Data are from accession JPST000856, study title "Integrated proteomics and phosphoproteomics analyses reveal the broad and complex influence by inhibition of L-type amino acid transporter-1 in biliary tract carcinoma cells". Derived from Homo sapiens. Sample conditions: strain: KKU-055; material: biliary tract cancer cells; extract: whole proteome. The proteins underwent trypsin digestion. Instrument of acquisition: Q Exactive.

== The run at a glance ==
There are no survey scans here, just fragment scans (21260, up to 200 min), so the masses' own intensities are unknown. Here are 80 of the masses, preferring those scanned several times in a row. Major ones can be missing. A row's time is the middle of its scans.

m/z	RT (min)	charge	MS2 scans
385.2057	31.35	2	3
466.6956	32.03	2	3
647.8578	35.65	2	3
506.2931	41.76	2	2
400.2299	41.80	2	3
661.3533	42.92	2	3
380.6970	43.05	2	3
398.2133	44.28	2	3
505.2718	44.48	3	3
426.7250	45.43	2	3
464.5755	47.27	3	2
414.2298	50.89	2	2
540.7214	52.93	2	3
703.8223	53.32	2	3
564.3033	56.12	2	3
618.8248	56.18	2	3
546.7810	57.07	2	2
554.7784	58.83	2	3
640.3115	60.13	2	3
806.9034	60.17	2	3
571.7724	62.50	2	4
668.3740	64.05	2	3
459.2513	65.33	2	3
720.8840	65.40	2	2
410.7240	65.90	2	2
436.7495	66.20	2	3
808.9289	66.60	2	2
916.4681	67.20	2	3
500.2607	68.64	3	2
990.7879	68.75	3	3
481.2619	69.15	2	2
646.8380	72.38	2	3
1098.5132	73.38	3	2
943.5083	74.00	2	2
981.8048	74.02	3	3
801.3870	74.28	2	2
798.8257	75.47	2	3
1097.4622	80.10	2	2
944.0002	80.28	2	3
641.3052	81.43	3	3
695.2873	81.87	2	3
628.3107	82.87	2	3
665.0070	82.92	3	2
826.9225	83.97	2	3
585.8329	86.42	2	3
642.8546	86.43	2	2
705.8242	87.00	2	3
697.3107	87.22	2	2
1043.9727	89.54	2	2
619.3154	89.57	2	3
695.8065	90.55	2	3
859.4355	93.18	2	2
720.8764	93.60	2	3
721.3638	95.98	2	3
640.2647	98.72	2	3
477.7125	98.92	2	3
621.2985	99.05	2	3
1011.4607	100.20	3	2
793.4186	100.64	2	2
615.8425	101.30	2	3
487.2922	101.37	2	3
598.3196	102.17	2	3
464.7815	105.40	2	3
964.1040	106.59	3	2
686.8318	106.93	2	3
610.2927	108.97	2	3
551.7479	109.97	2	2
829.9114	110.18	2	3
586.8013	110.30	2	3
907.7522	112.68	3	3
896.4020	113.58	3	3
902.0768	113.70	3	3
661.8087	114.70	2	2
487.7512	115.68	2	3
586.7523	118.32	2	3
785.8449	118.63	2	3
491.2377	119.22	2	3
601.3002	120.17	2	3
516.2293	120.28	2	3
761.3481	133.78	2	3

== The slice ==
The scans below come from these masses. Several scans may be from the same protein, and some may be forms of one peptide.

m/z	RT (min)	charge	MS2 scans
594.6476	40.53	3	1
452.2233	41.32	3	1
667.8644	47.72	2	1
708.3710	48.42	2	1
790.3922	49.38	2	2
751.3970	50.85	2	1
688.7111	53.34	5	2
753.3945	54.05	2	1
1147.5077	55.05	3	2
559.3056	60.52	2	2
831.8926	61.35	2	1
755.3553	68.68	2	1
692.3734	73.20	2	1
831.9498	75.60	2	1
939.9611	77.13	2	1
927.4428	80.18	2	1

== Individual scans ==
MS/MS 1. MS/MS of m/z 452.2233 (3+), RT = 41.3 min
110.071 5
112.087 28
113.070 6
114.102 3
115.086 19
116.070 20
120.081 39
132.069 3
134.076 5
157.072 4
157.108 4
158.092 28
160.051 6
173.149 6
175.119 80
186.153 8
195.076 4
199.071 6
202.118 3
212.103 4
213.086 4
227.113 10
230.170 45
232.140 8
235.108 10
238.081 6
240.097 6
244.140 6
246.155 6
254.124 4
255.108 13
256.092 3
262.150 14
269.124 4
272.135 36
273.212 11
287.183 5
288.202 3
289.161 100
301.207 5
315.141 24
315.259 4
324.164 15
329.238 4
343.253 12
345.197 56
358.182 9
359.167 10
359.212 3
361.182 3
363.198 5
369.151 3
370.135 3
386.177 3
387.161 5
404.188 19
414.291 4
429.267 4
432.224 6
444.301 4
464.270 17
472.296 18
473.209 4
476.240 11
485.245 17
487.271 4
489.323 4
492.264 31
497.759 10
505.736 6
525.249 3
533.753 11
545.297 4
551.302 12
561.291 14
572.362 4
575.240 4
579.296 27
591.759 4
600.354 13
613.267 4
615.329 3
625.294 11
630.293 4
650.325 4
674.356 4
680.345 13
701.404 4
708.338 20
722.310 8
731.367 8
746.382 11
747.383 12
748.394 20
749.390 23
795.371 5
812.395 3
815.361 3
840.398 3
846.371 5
Suggested sequence: [TMT6plex]-DFSESRN[Deamidated]NR (secure, 99%)
From: Heterogeneous nuclear ribonucleoprotein L (HNRNPL, P14866)
Assignments:
  112.087 R-NH3 immonium
  120.081 F immonium
  157.108 y1-H2O
  158.092 y1-NH3
  175.119 y1
  230.170 intact tag
  235.108 FS internal
  244.140 SR internal
  272.135 y2-NH3
  289.161 y2
  324.164 y5^2
  345.197 b1
  359.167 SRN[Deamidated] internal
  386.177 y3-H2O
  387.161 y3-NH3
  404.188 y3
  464.270 a2
  473.209 SRN[Deamidated]N internal
  476.240 b6^2
  492.264 b2
  505.736 y8^2
  533.753 b7^2
  551.302 a3
  561.291 b3-H2O
  579.296 b3
  630.293 y5-NH3
  680.345 a4
  708.338 b4
  795.371 b5
  846.371 y7-NH3

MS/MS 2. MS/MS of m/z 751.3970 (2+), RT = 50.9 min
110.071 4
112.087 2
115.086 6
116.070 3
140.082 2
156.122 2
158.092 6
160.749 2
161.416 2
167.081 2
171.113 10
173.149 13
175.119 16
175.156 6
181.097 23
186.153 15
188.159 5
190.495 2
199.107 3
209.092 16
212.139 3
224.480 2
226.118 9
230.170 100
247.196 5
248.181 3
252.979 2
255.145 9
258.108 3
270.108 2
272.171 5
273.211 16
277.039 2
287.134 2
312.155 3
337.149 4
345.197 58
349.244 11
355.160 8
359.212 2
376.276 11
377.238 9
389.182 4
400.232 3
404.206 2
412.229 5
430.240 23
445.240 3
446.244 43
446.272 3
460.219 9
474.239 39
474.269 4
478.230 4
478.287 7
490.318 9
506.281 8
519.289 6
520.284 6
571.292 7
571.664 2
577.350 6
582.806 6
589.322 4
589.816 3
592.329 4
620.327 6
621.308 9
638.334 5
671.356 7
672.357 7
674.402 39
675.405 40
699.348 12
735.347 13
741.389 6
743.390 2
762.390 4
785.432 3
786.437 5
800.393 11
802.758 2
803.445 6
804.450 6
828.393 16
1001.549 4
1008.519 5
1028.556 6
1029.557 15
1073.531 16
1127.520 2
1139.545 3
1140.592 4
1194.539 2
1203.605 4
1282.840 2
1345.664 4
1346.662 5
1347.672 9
Suggested sequence: [TMT6plex]-DEPQEPSNK[TMT6plex] (secure, 99%)
From: Nucleoprotein TPR (TPR, P12270)
Assignments:
  230.170 intact tag
  337.149 EPQ-H2O internal
  345.197 b1
  355.160 EPQ internal
  376.276 y1
  446.244 a2
  474.239 b2
  490.318 y2
  571.292 b3
  577.350 y3
  671.356 a4
  674.402 y4
  699.348 b4
  785.432 y5-H2O
  800.393 a5
  803.445 y5
  828.393 b5
  1028.556 y7

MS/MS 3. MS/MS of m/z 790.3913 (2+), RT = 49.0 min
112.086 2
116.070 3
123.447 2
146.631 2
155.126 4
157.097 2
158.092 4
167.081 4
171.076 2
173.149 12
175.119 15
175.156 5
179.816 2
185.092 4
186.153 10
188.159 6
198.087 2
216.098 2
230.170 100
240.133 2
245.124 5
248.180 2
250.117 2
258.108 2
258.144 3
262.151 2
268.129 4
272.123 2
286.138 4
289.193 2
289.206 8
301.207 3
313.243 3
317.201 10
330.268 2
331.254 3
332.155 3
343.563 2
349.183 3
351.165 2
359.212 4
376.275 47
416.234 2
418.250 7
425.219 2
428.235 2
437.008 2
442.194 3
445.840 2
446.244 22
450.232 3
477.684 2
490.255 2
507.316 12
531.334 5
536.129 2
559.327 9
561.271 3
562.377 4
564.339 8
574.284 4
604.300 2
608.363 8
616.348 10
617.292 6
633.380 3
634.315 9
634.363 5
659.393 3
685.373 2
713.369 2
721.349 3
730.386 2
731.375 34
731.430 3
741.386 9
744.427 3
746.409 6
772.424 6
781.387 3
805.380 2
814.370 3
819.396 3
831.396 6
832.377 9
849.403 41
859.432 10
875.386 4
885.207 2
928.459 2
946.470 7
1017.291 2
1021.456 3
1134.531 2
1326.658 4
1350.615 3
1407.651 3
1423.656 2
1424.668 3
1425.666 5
Suggested sequence: [TMT6plex]-SELGN[Deamidated]QSPSTSSR (secure, 99%)
From: Torsin-1A-interacting protein 1 (TOR1AIP1, Q5JTV8)
Assignments:
  112.086 R-NH3 immonium
  158.092 y1-NH3
  175.119 y1
  230.170 intact tag
  245.124 y2-NH3
  262.151 y2
  272.123 SPS internal
  286.138 LGN[Deamidated] internal
  289.206 a1
  317.201 b1
  332.155 y3-NH3
  349.183 y3
  418.250 a2
  428.235 b2-H2O
  446.244 b2
  450.232 y4
  531.334 a3
  559.327 b3
  616.348 b4
  617.292 y6-NH3
  634.315 y6
  713.369 b5-H2O
  721.349 y7
  731.375 b5
  781.387 precursor-H2O^2
  831.396 y8-H2O
  832.377 y8-NH3
  849.403 y8
  859.432 b6
  928.459 b7-H2O
  946.470 b7
  1021.456 y10
  1134.531 y11

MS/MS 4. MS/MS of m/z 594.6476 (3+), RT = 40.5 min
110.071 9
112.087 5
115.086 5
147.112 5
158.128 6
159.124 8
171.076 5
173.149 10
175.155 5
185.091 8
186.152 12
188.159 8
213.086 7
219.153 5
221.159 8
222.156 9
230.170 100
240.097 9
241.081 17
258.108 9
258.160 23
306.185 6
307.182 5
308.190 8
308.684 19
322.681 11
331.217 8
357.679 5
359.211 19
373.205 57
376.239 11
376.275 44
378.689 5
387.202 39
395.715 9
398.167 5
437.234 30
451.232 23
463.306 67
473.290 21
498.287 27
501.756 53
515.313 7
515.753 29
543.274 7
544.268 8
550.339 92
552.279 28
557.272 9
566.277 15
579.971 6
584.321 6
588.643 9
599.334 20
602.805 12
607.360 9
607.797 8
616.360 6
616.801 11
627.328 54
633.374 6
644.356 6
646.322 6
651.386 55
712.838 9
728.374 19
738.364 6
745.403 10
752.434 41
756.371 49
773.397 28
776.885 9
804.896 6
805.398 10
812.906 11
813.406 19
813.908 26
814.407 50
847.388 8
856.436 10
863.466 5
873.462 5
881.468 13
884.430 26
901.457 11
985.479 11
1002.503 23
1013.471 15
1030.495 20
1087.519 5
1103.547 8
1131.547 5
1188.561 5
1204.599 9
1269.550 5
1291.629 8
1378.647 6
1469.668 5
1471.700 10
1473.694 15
Suggested sequence: [TMT6plex]-EREEQETTSSK[TMT6plex] (secure, 99%)
From: Nucleoprotein TPR (TPR, P12270)
Assignments:
  112.087 R-NH3 immonium
  230.170 intact tag
  240.097 EQ-H2O internal
  258.108 EQ internal
  258.160 b2^2
  322.681 b3^2
  331.217 a1
  359.211 b1
  376.275 y1
  378.689 b4-NH3^2
  387.202 b4^2
  451.232 b5^2
  463.306 y2
  498.287 b2-NH3
  515.313 b2
  515.753 b6^2
  550.339 y3
  557.272 b7-H2O^2
  566.277 b7^2
  588.643 precursor-H2O^3
  607.797 b8-H2O^2
  616.360 a3
  616.801 b8^2
  627.328 b3-NH3
  633.374 y4-H2O
  644.356 b3
  651.386 y4
  745.403 a4
  752.434 y5
  756.371 b4-NH3
  773.397 b4
  863.466 y6-H2O
  873.462 a5
  881.468 y6
  884.430 b5-NH3
  901.457 b5
  1002.503 a6
  1013.471 b6-NH3
  1030.495 b6
  1103.547 a7
  1131.547 b7

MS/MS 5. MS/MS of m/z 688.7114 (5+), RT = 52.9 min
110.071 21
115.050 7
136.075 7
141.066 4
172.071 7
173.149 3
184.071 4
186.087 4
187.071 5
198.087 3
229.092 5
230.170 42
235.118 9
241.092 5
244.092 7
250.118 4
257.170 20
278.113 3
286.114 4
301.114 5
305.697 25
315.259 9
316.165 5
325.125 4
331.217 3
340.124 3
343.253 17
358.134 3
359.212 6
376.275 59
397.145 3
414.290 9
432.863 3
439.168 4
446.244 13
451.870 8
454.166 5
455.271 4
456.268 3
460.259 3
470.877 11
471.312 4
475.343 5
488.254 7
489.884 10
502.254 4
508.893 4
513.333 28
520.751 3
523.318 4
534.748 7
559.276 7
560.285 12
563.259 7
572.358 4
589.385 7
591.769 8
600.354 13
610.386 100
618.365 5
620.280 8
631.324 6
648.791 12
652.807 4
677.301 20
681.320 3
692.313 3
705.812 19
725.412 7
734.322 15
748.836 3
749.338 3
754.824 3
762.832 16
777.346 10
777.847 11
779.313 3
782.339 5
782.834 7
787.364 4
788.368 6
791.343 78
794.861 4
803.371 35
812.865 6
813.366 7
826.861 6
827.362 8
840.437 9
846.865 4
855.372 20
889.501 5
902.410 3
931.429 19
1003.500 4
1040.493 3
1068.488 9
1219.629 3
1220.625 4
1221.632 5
Suggested sequence: [TMT6plex]-TDNAGDQHGGGGGGGGGAGAAGGGGGGENYDDPHK[TMT6plex] (secure, 99%)
From: Heterogeneous nuclear ribonucleoprotein L (HNRNPL, P14866)
Assignments:
  110.071 H immonium
  115.050 GG internal
  136.075 Y immonium
  172.071 GGG internal
  186.087 NA internal
  187.071 GE internal
  229.092 GGGG internal
  230.170 intact tag
  235.118 PH internal
  244.092 DQ internal
  250.118 NY-CO internal
  257.170 y2^2
  278.113 NY internal
  301.114 DNA internal
  305.697 y3^2
  331.217 b1
  358.134 DNAG internal
  376.275 y1
  446.244 b2
  502.254 y6^2
  513.333 y2
  534.748 b8^2
  559.276 y7^2
  560.285 b3
  563.259 b9^2
  591.769 b10^2
  610.386 y3
  620.280 b11^2
  631.324 b4
  648.791 b12^2
  677.301 b13^2
  705.812 b14^2
  725.412 y4
  734.322 b15^2
  762.832 b16^2
  782.339 b17-H2O^2
  782.834 b17-NH3^2
  791.343 b17^2
  794.861 y14^2
  803.371 b6
  826.861 b18^2
  827.362 b18^2 iso1
  840.437 y5
  846.865 b19-NH3^2
  855.372 b19^2
  931.429 b7
  1003.500 y6
  1040.493 a8
  1068.488 b8

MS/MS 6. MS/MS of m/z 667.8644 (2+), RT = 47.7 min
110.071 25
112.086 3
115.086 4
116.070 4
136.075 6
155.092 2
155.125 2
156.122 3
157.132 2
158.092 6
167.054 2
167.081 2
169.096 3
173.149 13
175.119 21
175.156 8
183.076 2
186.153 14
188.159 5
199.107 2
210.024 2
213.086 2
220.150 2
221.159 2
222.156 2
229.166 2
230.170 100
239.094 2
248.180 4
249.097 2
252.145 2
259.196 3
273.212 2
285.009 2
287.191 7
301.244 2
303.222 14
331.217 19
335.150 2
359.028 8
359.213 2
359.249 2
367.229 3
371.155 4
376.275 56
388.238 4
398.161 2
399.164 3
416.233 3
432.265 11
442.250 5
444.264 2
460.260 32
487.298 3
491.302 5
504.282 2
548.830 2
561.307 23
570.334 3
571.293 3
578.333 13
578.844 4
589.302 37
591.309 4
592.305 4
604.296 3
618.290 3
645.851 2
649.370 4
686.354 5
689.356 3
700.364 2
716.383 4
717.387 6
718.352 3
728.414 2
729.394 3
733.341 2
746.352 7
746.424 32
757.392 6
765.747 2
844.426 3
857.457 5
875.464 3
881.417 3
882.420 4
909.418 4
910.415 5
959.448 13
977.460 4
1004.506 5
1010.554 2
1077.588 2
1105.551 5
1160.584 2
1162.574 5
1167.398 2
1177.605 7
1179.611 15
Suggested sequence: [TMT6plex]-TEEPASDK[TMT6plex] (secure, 99%)
From: Mechanosensitive cation channel TMEM63A (TMEM63A, O94886)
Assignments:
  169.096 PA internal
  230.170 intact tag
  303.222 a1
  331.217 b1
  359.249 y1-NH3
  371.155 PASD internal
  376.275 y1
  432.265 a2
  442.250 b2-H2O
  460.260 b2
  491.302 y2
  561.307 a3
  571.293 b3-H2O
  578.333 y3
  589.302 b3
  649.370 y4
  686.354 b4
  728.414 y5-H2O
  729.394 y5-NH3
  746.424 y5
  757.392 b5
  844.426 b6
  857.457 y6-H2O
  875.464 y6
  959.448 b7
  1004.506 y7

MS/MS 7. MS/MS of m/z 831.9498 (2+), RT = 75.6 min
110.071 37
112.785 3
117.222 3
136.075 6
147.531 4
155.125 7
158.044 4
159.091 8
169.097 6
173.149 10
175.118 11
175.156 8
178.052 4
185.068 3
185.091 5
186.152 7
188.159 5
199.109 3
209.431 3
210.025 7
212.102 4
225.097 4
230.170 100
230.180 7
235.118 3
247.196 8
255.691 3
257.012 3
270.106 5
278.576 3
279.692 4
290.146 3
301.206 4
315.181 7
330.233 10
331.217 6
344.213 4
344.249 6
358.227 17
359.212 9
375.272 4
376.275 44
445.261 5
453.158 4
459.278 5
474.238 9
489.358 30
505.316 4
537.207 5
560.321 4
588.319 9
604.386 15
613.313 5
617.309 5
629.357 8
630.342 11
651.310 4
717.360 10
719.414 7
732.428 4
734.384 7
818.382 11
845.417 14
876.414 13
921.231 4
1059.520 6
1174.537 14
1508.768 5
Suggested sequence: [TMT6plex]-QTEEQVN[Deamidated]DLK[TMT6plex] (secure, 99%)
From: Nucleoprotein TPR (TPR, P12270)
Assignments:
  230.170 intact tag
  330.233 a1
  358.227 b1
  376.275 y1
  459.278 b2
  489.358 y2
  560.321 a3
  588.319 b3
  604.386 y3
  717.360 b4
  719.414 y4
  845.417 b5
  1059.520 b7
  1174.537 b8

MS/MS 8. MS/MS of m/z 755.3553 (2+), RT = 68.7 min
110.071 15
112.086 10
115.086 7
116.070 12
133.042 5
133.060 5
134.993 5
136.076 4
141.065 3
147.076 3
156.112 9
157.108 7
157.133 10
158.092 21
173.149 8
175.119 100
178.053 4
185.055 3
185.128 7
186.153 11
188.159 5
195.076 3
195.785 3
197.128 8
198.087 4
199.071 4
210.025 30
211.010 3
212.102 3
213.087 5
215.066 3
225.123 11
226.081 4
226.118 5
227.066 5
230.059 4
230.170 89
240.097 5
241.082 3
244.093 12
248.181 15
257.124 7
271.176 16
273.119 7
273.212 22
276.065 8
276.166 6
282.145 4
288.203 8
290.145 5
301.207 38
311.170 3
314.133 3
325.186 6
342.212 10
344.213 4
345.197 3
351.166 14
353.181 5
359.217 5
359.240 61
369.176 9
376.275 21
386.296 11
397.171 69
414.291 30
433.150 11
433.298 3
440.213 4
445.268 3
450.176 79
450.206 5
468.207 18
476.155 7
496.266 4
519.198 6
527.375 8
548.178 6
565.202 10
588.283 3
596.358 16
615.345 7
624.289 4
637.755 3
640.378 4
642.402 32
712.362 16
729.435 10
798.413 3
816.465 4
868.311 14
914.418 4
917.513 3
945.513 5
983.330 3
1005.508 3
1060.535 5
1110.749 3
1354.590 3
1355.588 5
Suggested sequence: [TMT6plex]-ALLDSSEN[Deamidated]C[Carbamidomethyl]DR (secure, 99%)
From: Regulation of nuclear pre-mRNA domain-containing protein 2 (RPRD2, Q5VT52)
Assignments:
  112.086 R-NH3 immonium
  133.042 C(cam) immonium
  157.108 y1-H2O
  158.092 y1-NH3
  175.119 y1
  230.170 intact tag
  273.119 y2-NH3
  273.212 a1
  290.145 y2
  301.207 b1
  386.296 a2
  414.291 b2
  433.150 y3-NH3
  450.176 y3
  527.375 b3
  548.178 y4-NH3
  565.202 y4
  642.402 b4
  729.435 b5
  816.465 b6
  868.311 y7
  917.513 a7
  945.513 b7
  983.330 y8
  1060.535 b8

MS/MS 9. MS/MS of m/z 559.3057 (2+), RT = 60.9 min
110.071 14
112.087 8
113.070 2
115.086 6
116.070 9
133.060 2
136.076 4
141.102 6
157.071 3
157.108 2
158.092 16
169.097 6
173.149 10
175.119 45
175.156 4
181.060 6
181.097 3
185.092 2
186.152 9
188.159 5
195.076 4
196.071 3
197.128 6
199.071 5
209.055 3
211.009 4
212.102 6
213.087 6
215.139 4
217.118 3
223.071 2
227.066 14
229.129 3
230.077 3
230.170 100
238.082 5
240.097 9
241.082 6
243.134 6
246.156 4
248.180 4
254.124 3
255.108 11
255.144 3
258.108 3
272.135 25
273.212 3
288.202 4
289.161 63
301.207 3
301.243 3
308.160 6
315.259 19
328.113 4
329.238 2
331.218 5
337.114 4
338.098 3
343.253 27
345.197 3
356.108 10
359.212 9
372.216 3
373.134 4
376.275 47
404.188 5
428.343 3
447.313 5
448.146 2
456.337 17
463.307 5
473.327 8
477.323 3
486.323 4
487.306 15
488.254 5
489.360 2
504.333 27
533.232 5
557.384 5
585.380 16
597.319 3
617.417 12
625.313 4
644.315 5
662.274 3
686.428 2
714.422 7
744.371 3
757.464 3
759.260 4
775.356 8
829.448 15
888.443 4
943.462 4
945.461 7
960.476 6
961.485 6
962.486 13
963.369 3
Suggested sequence: [TMT6plex]-ILEEN[Deamidated]NR (secure, 99%)
From: Arginine and glutamate-rich protein 1 (ARGLU1, Q9NWB6)
Assignments:
  112.087 R-NH3 immonium
  157.108 y1-H2O
  158.092 y1-NH3
  175.119 y1
  230.170 intact tag
  272.135 y2-NH3
  289.161 y2
  315.259 a1
  343.253 b1
  404.188 y3
  428.343 a2
  456.337 b2
  533.232 y4
  557.384 a3
  585.380 b3
  662.274 y5
  686.428 a4
  714.422 b4
  775.356 y6
  829.448 b5

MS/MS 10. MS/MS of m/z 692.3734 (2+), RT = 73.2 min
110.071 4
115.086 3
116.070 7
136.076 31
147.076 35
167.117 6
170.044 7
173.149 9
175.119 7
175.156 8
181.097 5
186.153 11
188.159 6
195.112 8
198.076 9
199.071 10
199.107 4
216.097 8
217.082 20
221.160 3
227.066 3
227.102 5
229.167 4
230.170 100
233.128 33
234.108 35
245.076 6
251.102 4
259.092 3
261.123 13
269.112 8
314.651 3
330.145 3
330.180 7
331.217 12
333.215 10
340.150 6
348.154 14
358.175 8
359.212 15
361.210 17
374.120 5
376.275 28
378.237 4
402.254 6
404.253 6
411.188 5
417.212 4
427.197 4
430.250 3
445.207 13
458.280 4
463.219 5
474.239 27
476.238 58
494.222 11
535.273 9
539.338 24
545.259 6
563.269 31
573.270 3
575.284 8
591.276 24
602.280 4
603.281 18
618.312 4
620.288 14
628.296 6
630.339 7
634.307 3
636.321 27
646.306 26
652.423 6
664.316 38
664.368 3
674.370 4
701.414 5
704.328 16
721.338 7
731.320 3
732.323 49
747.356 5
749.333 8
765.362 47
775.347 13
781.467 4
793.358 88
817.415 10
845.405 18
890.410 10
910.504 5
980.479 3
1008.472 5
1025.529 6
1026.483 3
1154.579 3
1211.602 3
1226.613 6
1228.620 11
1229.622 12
Suggested sequence: [TMT6plex]-EDEEIYK[TMT6plex] (secure, 99%)
From: Menin (MEN1, O00255)
Assignments:
  136.076 Y immonium
  230.170 intact tag
  331.217 a1
  359.212 b1
  376.275 y1
  474.239 b2
  539.338 y2
  575.284 a3
  603.281 b3
  652.423 y3
  704.328 a4
  732.323 b4
  781.467 y4
  817.415 a5
  845.405 b5
  910.504 y5
  980.479 a6
  1008.472 b6
  1025.529 y6

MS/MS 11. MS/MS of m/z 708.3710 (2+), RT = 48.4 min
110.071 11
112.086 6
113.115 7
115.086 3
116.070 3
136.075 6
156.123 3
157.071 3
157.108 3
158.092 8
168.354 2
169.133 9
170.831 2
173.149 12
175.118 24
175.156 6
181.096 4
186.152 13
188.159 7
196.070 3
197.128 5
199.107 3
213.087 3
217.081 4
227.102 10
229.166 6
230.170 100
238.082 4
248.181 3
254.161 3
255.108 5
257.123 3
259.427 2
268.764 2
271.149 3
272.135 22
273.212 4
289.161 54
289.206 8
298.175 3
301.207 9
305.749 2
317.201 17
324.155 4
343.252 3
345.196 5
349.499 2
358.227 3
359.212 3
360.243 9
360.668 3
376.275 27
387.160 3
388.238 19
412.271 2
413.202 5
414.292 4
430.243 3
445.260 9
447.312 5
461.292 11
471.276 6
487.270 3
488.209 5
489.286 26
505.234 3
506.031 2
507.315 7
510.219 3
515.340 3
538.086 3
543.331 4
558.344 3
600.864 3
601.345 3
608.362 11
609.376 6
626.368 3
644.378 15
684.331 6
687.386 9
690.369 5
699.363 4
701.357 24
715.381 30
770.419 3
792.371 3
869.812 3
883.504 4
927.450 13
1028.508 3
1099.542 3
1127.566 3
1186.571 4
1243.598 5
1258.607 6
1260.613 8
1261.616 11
Suggested sequence: [TMT6plex]-SATPEPVTDNR (secure, 99%)
From: Regulation of nuclear pre-mRNA domain-containing protein 2 (RPRD2, Q5VT52)
Assignments:
  112.086 R-NH3 immonium
  157.108 y1-H2O
  158.092 y1-NH3
  175.118 y1
  230.170 intact tag
  271.149 y2-H2O
  272.135 y2-NH3
  289.161 y2
  289.206 a1
  298.175 PVT internal
  317.201 b1
  324.155 PEP internal
  360.243 a2
  387.160 y3-NH3
  388.238 b2
  413.202 PVTD internal
  461.292 a3
  471.276 b3-H2O
  488.209 y4-NH3
  489.286 b3
  505.234 y4
  684.331 y6-NH3
  687.386 a5
  699.363 precursor-H2O^2
  701.357 y6
  715.381 b5
  927.450 y8
  1028.508 y9
  1099.542 y10
  1127.566 b9

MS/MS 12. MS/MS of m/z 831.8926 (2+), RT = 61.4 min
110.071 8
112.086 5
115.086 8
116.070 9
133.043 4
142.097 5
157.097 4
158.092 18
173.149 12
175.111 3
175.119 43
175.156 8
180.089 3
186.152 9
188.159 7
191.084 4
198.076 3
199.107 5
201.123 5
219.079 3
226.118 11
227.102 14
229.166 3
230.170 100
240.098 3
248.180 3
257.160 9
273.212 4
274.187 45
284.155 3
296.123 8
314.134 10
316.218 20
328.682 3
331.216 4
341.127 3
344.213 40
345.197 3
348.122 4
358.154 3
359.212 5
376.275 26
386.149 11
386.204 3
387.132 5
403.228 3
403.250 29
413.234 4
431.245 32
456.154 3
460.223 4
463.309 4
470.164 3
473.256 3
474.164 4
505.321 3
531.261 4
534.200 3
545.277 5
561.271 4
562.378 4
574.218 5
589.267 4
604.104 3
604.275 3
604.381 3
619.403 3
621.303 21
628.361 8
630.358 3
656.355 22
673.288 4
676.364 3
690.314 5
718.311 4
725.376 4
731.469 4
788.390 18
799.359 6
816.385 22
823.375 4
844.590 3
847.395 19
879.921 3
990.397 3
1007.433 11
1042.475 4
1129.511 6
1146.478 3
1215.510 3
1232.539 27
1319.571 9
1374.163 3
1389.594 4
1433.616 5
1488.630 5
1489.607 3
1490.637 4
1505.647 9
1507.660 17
Suggested sequence: [TMT6plex]-NSPQC[Carbamidomethyl]PESMEVR (secure, 99%)
From: Lipopolysaccharide-responsive and beige-like anchor protein (LRBA, P50851)
Assignments:
  112.086 R-NH3 immonium
  133.043 C(cam) immonium
  158.092 y1-NH3
  175.119 y1
  191.084 SM-CO internal
  199.107 PE-CO internal
  219.079 SM internal
  226.118 PQ internal
  227.102 PE internal
  230.170 intact tag
  257.160 y2-NH3
  274.187 y2
  296.123 PES-H2O internal
  314.134 PES internal
  316.218 a1
  344.213 b1
  348.122 ESM internal
  386.149 PQC[Carbamidomethyl] internal
  386.204 y3-NH3
  387.132 C[Carbamidomethyl]PE internal
  403.228 y3
  403.250 a2
  413.234 b2-H2O
  431.245 b2
  474.164 C[Carbamidomethyl]PES internal
  574.218 PESME internal
  604.275 y5-NH3
  621.303 y5
  628.361 a4
  656.355 b4
  673.288 PESMEV internal
  788.390 a5
  799.359 b5-NH3
  816.385 b5
  823.375 precursor-NH3^2
  847.395 y7
  990.397 y8-NH3
  1007.433 y8
  1042.475 b7
  1129.511 b8
  1215.510 y10-NH3
  1232.539 y10
  1319.571 y11
  1389.594 b10

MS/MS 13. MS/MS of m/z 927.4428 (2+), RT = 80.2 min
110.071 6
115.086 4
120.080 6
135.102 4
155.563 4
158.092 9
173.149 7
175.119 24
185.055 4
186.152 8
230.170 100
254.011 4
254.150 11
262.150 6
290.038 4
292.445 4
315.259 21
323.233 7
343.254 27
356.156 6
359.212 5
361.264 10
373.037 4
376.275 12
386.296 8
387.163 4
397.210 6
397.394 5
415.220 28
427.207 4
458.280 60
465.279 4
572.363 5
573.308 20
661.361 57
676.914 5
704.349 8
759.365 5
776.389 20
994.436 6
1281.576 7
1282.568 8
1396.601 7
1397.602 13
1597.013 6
Suggested sequence: [TMT6plex]-LN[Deamidated]DMASTDDGTLQSR (secure, 99%)
From: Ran-binding protein 3 (RANBP3, Q9H6Z4)
Assignments:
  158.092 y1-NH3
  175.119 y1
  230.170 intact tag
  262.150 y2
  315.259 a1
  343.254 b1
  458.280 b2
  573.308 b3
  661.361 y6
  704.349 b4
  759.365 y7-NH3
  776.389 y7
  1281.576 y12
  1396.601 y13

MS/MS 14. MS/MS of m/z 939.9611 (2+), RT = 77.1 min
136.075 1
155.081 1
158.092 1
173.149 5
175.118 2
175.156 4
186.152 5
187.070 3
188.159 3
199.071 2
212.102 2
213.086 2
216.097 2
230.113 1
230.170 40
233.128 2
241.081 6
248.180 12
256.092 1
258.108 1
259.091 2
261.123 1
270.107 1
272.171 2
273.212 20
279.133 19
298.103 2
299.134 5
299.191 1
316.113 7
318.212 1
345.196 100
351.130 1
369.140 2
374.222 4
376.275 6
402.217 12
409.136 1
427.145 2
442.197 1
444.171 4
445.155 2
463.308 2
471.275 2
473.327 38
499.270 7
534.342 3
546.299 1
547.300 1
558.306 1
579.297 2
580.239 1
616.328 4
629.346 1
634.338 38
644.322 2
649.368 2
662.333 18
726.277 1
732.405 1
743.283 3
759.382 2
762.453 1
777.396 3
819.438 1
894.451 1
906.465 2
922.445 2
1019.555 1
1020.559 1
Suggested sequence: [Acetyl]-SEGESQTVLSSGSDPK[TMT6plex] (secure, 99%)
From: Nuclear receptor-binding protein (NRBP1, Q9UHY1)
Assignments:
  230.170 intact tag
  241.081 b2-H2O
  259.091 b2
  298.103 b3-H2O
  316.113 b3
  376.275 y1
  427.145 b4-H2O
  445.155 b4
  473.327 y2
  732.405 y5
  743.283 b7-H2O
  819.438 y6
  906.465 y7
  1019.555 y8
  1020.559 y8 iso1

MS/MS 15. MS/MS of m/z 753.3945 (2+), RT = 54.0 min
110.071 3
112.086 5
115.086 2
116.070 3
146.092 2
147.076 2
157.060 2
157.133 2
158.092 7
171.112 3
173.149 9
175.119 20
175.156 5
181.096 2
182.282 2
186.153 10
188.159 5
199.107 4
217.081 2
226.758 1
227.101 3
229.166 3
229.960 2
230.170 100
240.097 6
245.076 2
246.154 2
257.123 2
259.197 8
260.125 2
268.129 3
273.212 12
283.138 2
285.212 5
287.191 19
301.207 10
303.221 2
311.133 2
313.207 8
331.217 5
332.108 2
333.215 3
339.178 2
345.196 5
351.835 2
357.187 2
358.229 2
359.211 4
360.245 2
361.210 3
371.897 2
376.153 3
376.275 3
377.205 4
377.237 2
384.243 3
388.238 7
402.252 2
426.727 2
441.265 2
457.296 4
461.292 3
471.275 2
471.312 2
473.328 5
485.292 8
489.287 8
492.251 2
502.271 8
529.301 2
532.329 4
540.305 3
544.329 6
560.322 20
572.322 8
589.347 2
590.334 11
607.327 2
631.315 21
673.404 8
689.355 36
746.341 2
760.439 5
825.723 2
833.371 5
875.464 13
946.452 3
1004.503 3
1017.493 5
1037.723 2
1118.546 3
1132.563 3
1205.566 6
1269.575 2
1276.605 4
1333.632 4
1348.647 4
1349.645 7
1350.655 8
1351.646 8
Suggested sequence: [TMT6plex]-ASTALSN[Deamidated]EQQAR (secure, 99%)
From: Nucleoprotein TPR (TPR, P12270)
Assignments:
  112.086 R-NH3 immonium
  158.092 y1-NH3
  175.119 y1
  230.170 intact tag
  246.154 y2
  260.125 STA internal
  273.212 a1
  301.207 b1
  332.108 SN[Deamidated]E internal
  357.187 y3-NH3
  360.245 a2
  388.238 b2
  461.292 a3
  471.275 b3-H2O
  489.287 b3
  502.271 y4
  532.329 a4
  560.322 b4
  631.315 y5
  673.404 b5
  746.341 y6
  760.439 b6
  833.371 y7
  875.464 b7
  946.452 y8
  1004.503 b8
  1017.493 y9
  1118.546 y10
  1132.563 b9
  1205.566 y11

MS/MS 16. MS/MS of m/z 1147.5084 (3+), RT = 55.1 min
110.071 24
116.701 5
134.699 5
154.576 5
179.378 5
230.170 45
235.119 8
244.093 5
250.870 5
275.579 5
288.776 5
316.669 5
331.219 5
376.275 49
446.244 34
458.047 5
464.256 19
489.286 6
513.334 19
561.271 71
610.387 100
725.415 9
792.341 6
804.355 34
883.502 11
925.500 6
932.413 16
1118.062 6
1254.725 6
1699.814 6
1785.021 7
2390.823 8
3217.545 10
Compared with scan 5, the neutral mass is about 0.98 Da heavier. Shared peaks include that scan's b1, b2, y1, y2, y3 and y4. Moved by the same mass: scan 5's b3 to 561.271, b6 to 804.355, b7 to 932.413.
Suggested sequence: [TMT6plex]-TDN[Deamidated]AGDQHGGGGGGGGGAGAAGGGGGGENYDDPHK[TMT6plex] (probable, 90%)
From: Heterogeneous nuclear ribonucleoprotein L (HNRNPL, P14866)
Assignments:
  110.071 H immonium
  230.170 intact tag
  235.119 PH internal
  244.093 DQ internal
  331.219 b1
  376.275 y1
  446.244 b2
  513.334 y2
  561.271 b3
  610.387 y3
  725.415 y4
  804.355 b6
  932.413 b7

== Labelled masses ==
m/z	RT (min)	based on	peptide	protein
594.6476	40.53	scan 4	[TMT6plex]-EREEQETTSSK[TMT6plex]	TPR
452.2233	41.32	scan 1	[TMT6plex]-DFSESRN[Deamidated]NR	HNRNPL
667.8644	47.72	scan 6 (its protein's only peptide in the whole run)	[TMT6plex]-TEEPASDK[TMT6plex]	TMEM63A (rests on one peptide)
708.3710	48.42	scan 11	[TMT6plex]-SATPEPVTDNR	RPRD2
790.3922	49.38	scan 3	[TMT6plex]-SELGN[Deamidated]QSPSTSSR	TOR1AIP1
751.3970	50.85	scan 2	[TMT6plex]-DEPQEPSNK[TMT6plex]	TPR
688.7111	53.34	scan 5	[TMT6plex]-TDNAGDQHGGGGGGGGGAGAAGGGGGGENYDDPHK[TMT6plex]	HNRNPL
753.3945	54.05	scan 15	[TMT6plex]-ASTALSN[Deamidated]EQQAR	TPR
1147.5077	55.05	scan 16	[TMT6plex]-TDN[Deamidated]AGDQHGGGGGGGGGAGAAGGGGGGENYDDPHK[TMT6plex]	HNRNPL
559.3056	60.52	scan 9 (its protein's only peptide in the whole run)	[TMT6plex]-ILEEN[Deamidated]NR	ARGLU1 (rests on one peptide)
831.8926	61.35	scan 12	[TMT6plex]-NSPQC[Carbamidomethyl]PESMEVR	LRBA
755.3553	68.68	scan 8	[TMT6plex]-ALLDSSEN[Deamidated]C[Carbamidomethyl]DR	RPRD2
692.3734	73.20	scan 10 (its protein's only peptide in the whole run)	[TMT6plex]-EDEEIYK[TMT6plex]	MEN1 (rests on one peptide)
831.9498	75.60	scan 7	[TMT6plex]-QTEEQVN[Deamidated]DLK[TMT6plex]	TPR
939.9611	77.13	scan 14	[Acetyl]-SEGESQTVLSSGSDPK[TMT6plex]	NRBP1
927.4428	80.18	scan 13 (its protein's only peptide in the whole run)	[TMT6plex]-LN[Deamidated]DMASTDDGTLQSR	RANBP3 (rests on one peptide)

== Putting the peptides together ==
- Scans 1, 5 and 16: 2 peptides of Heterogeneous nuclear ribonucleoprotein L (HNRNPL, P14866). These scans cover residues 63-97 and 476-484 of its 589 residues.
- Scans 2, 4, 7 and 15: 4 peptides of Nucleoprotein TPR (TPR, P12270). These scans cover residues 565-575, 943-952, 1054-1065 and 1629-1637 of its 2363 residues.
- Scans 8 and 11: 2 peptides of Regulation of nuclear pre-mRNA domain-containing protein 2 (RPRD2, Q5VT52). These scans cover residues 356-366 and 895-905 of its 1461 residues.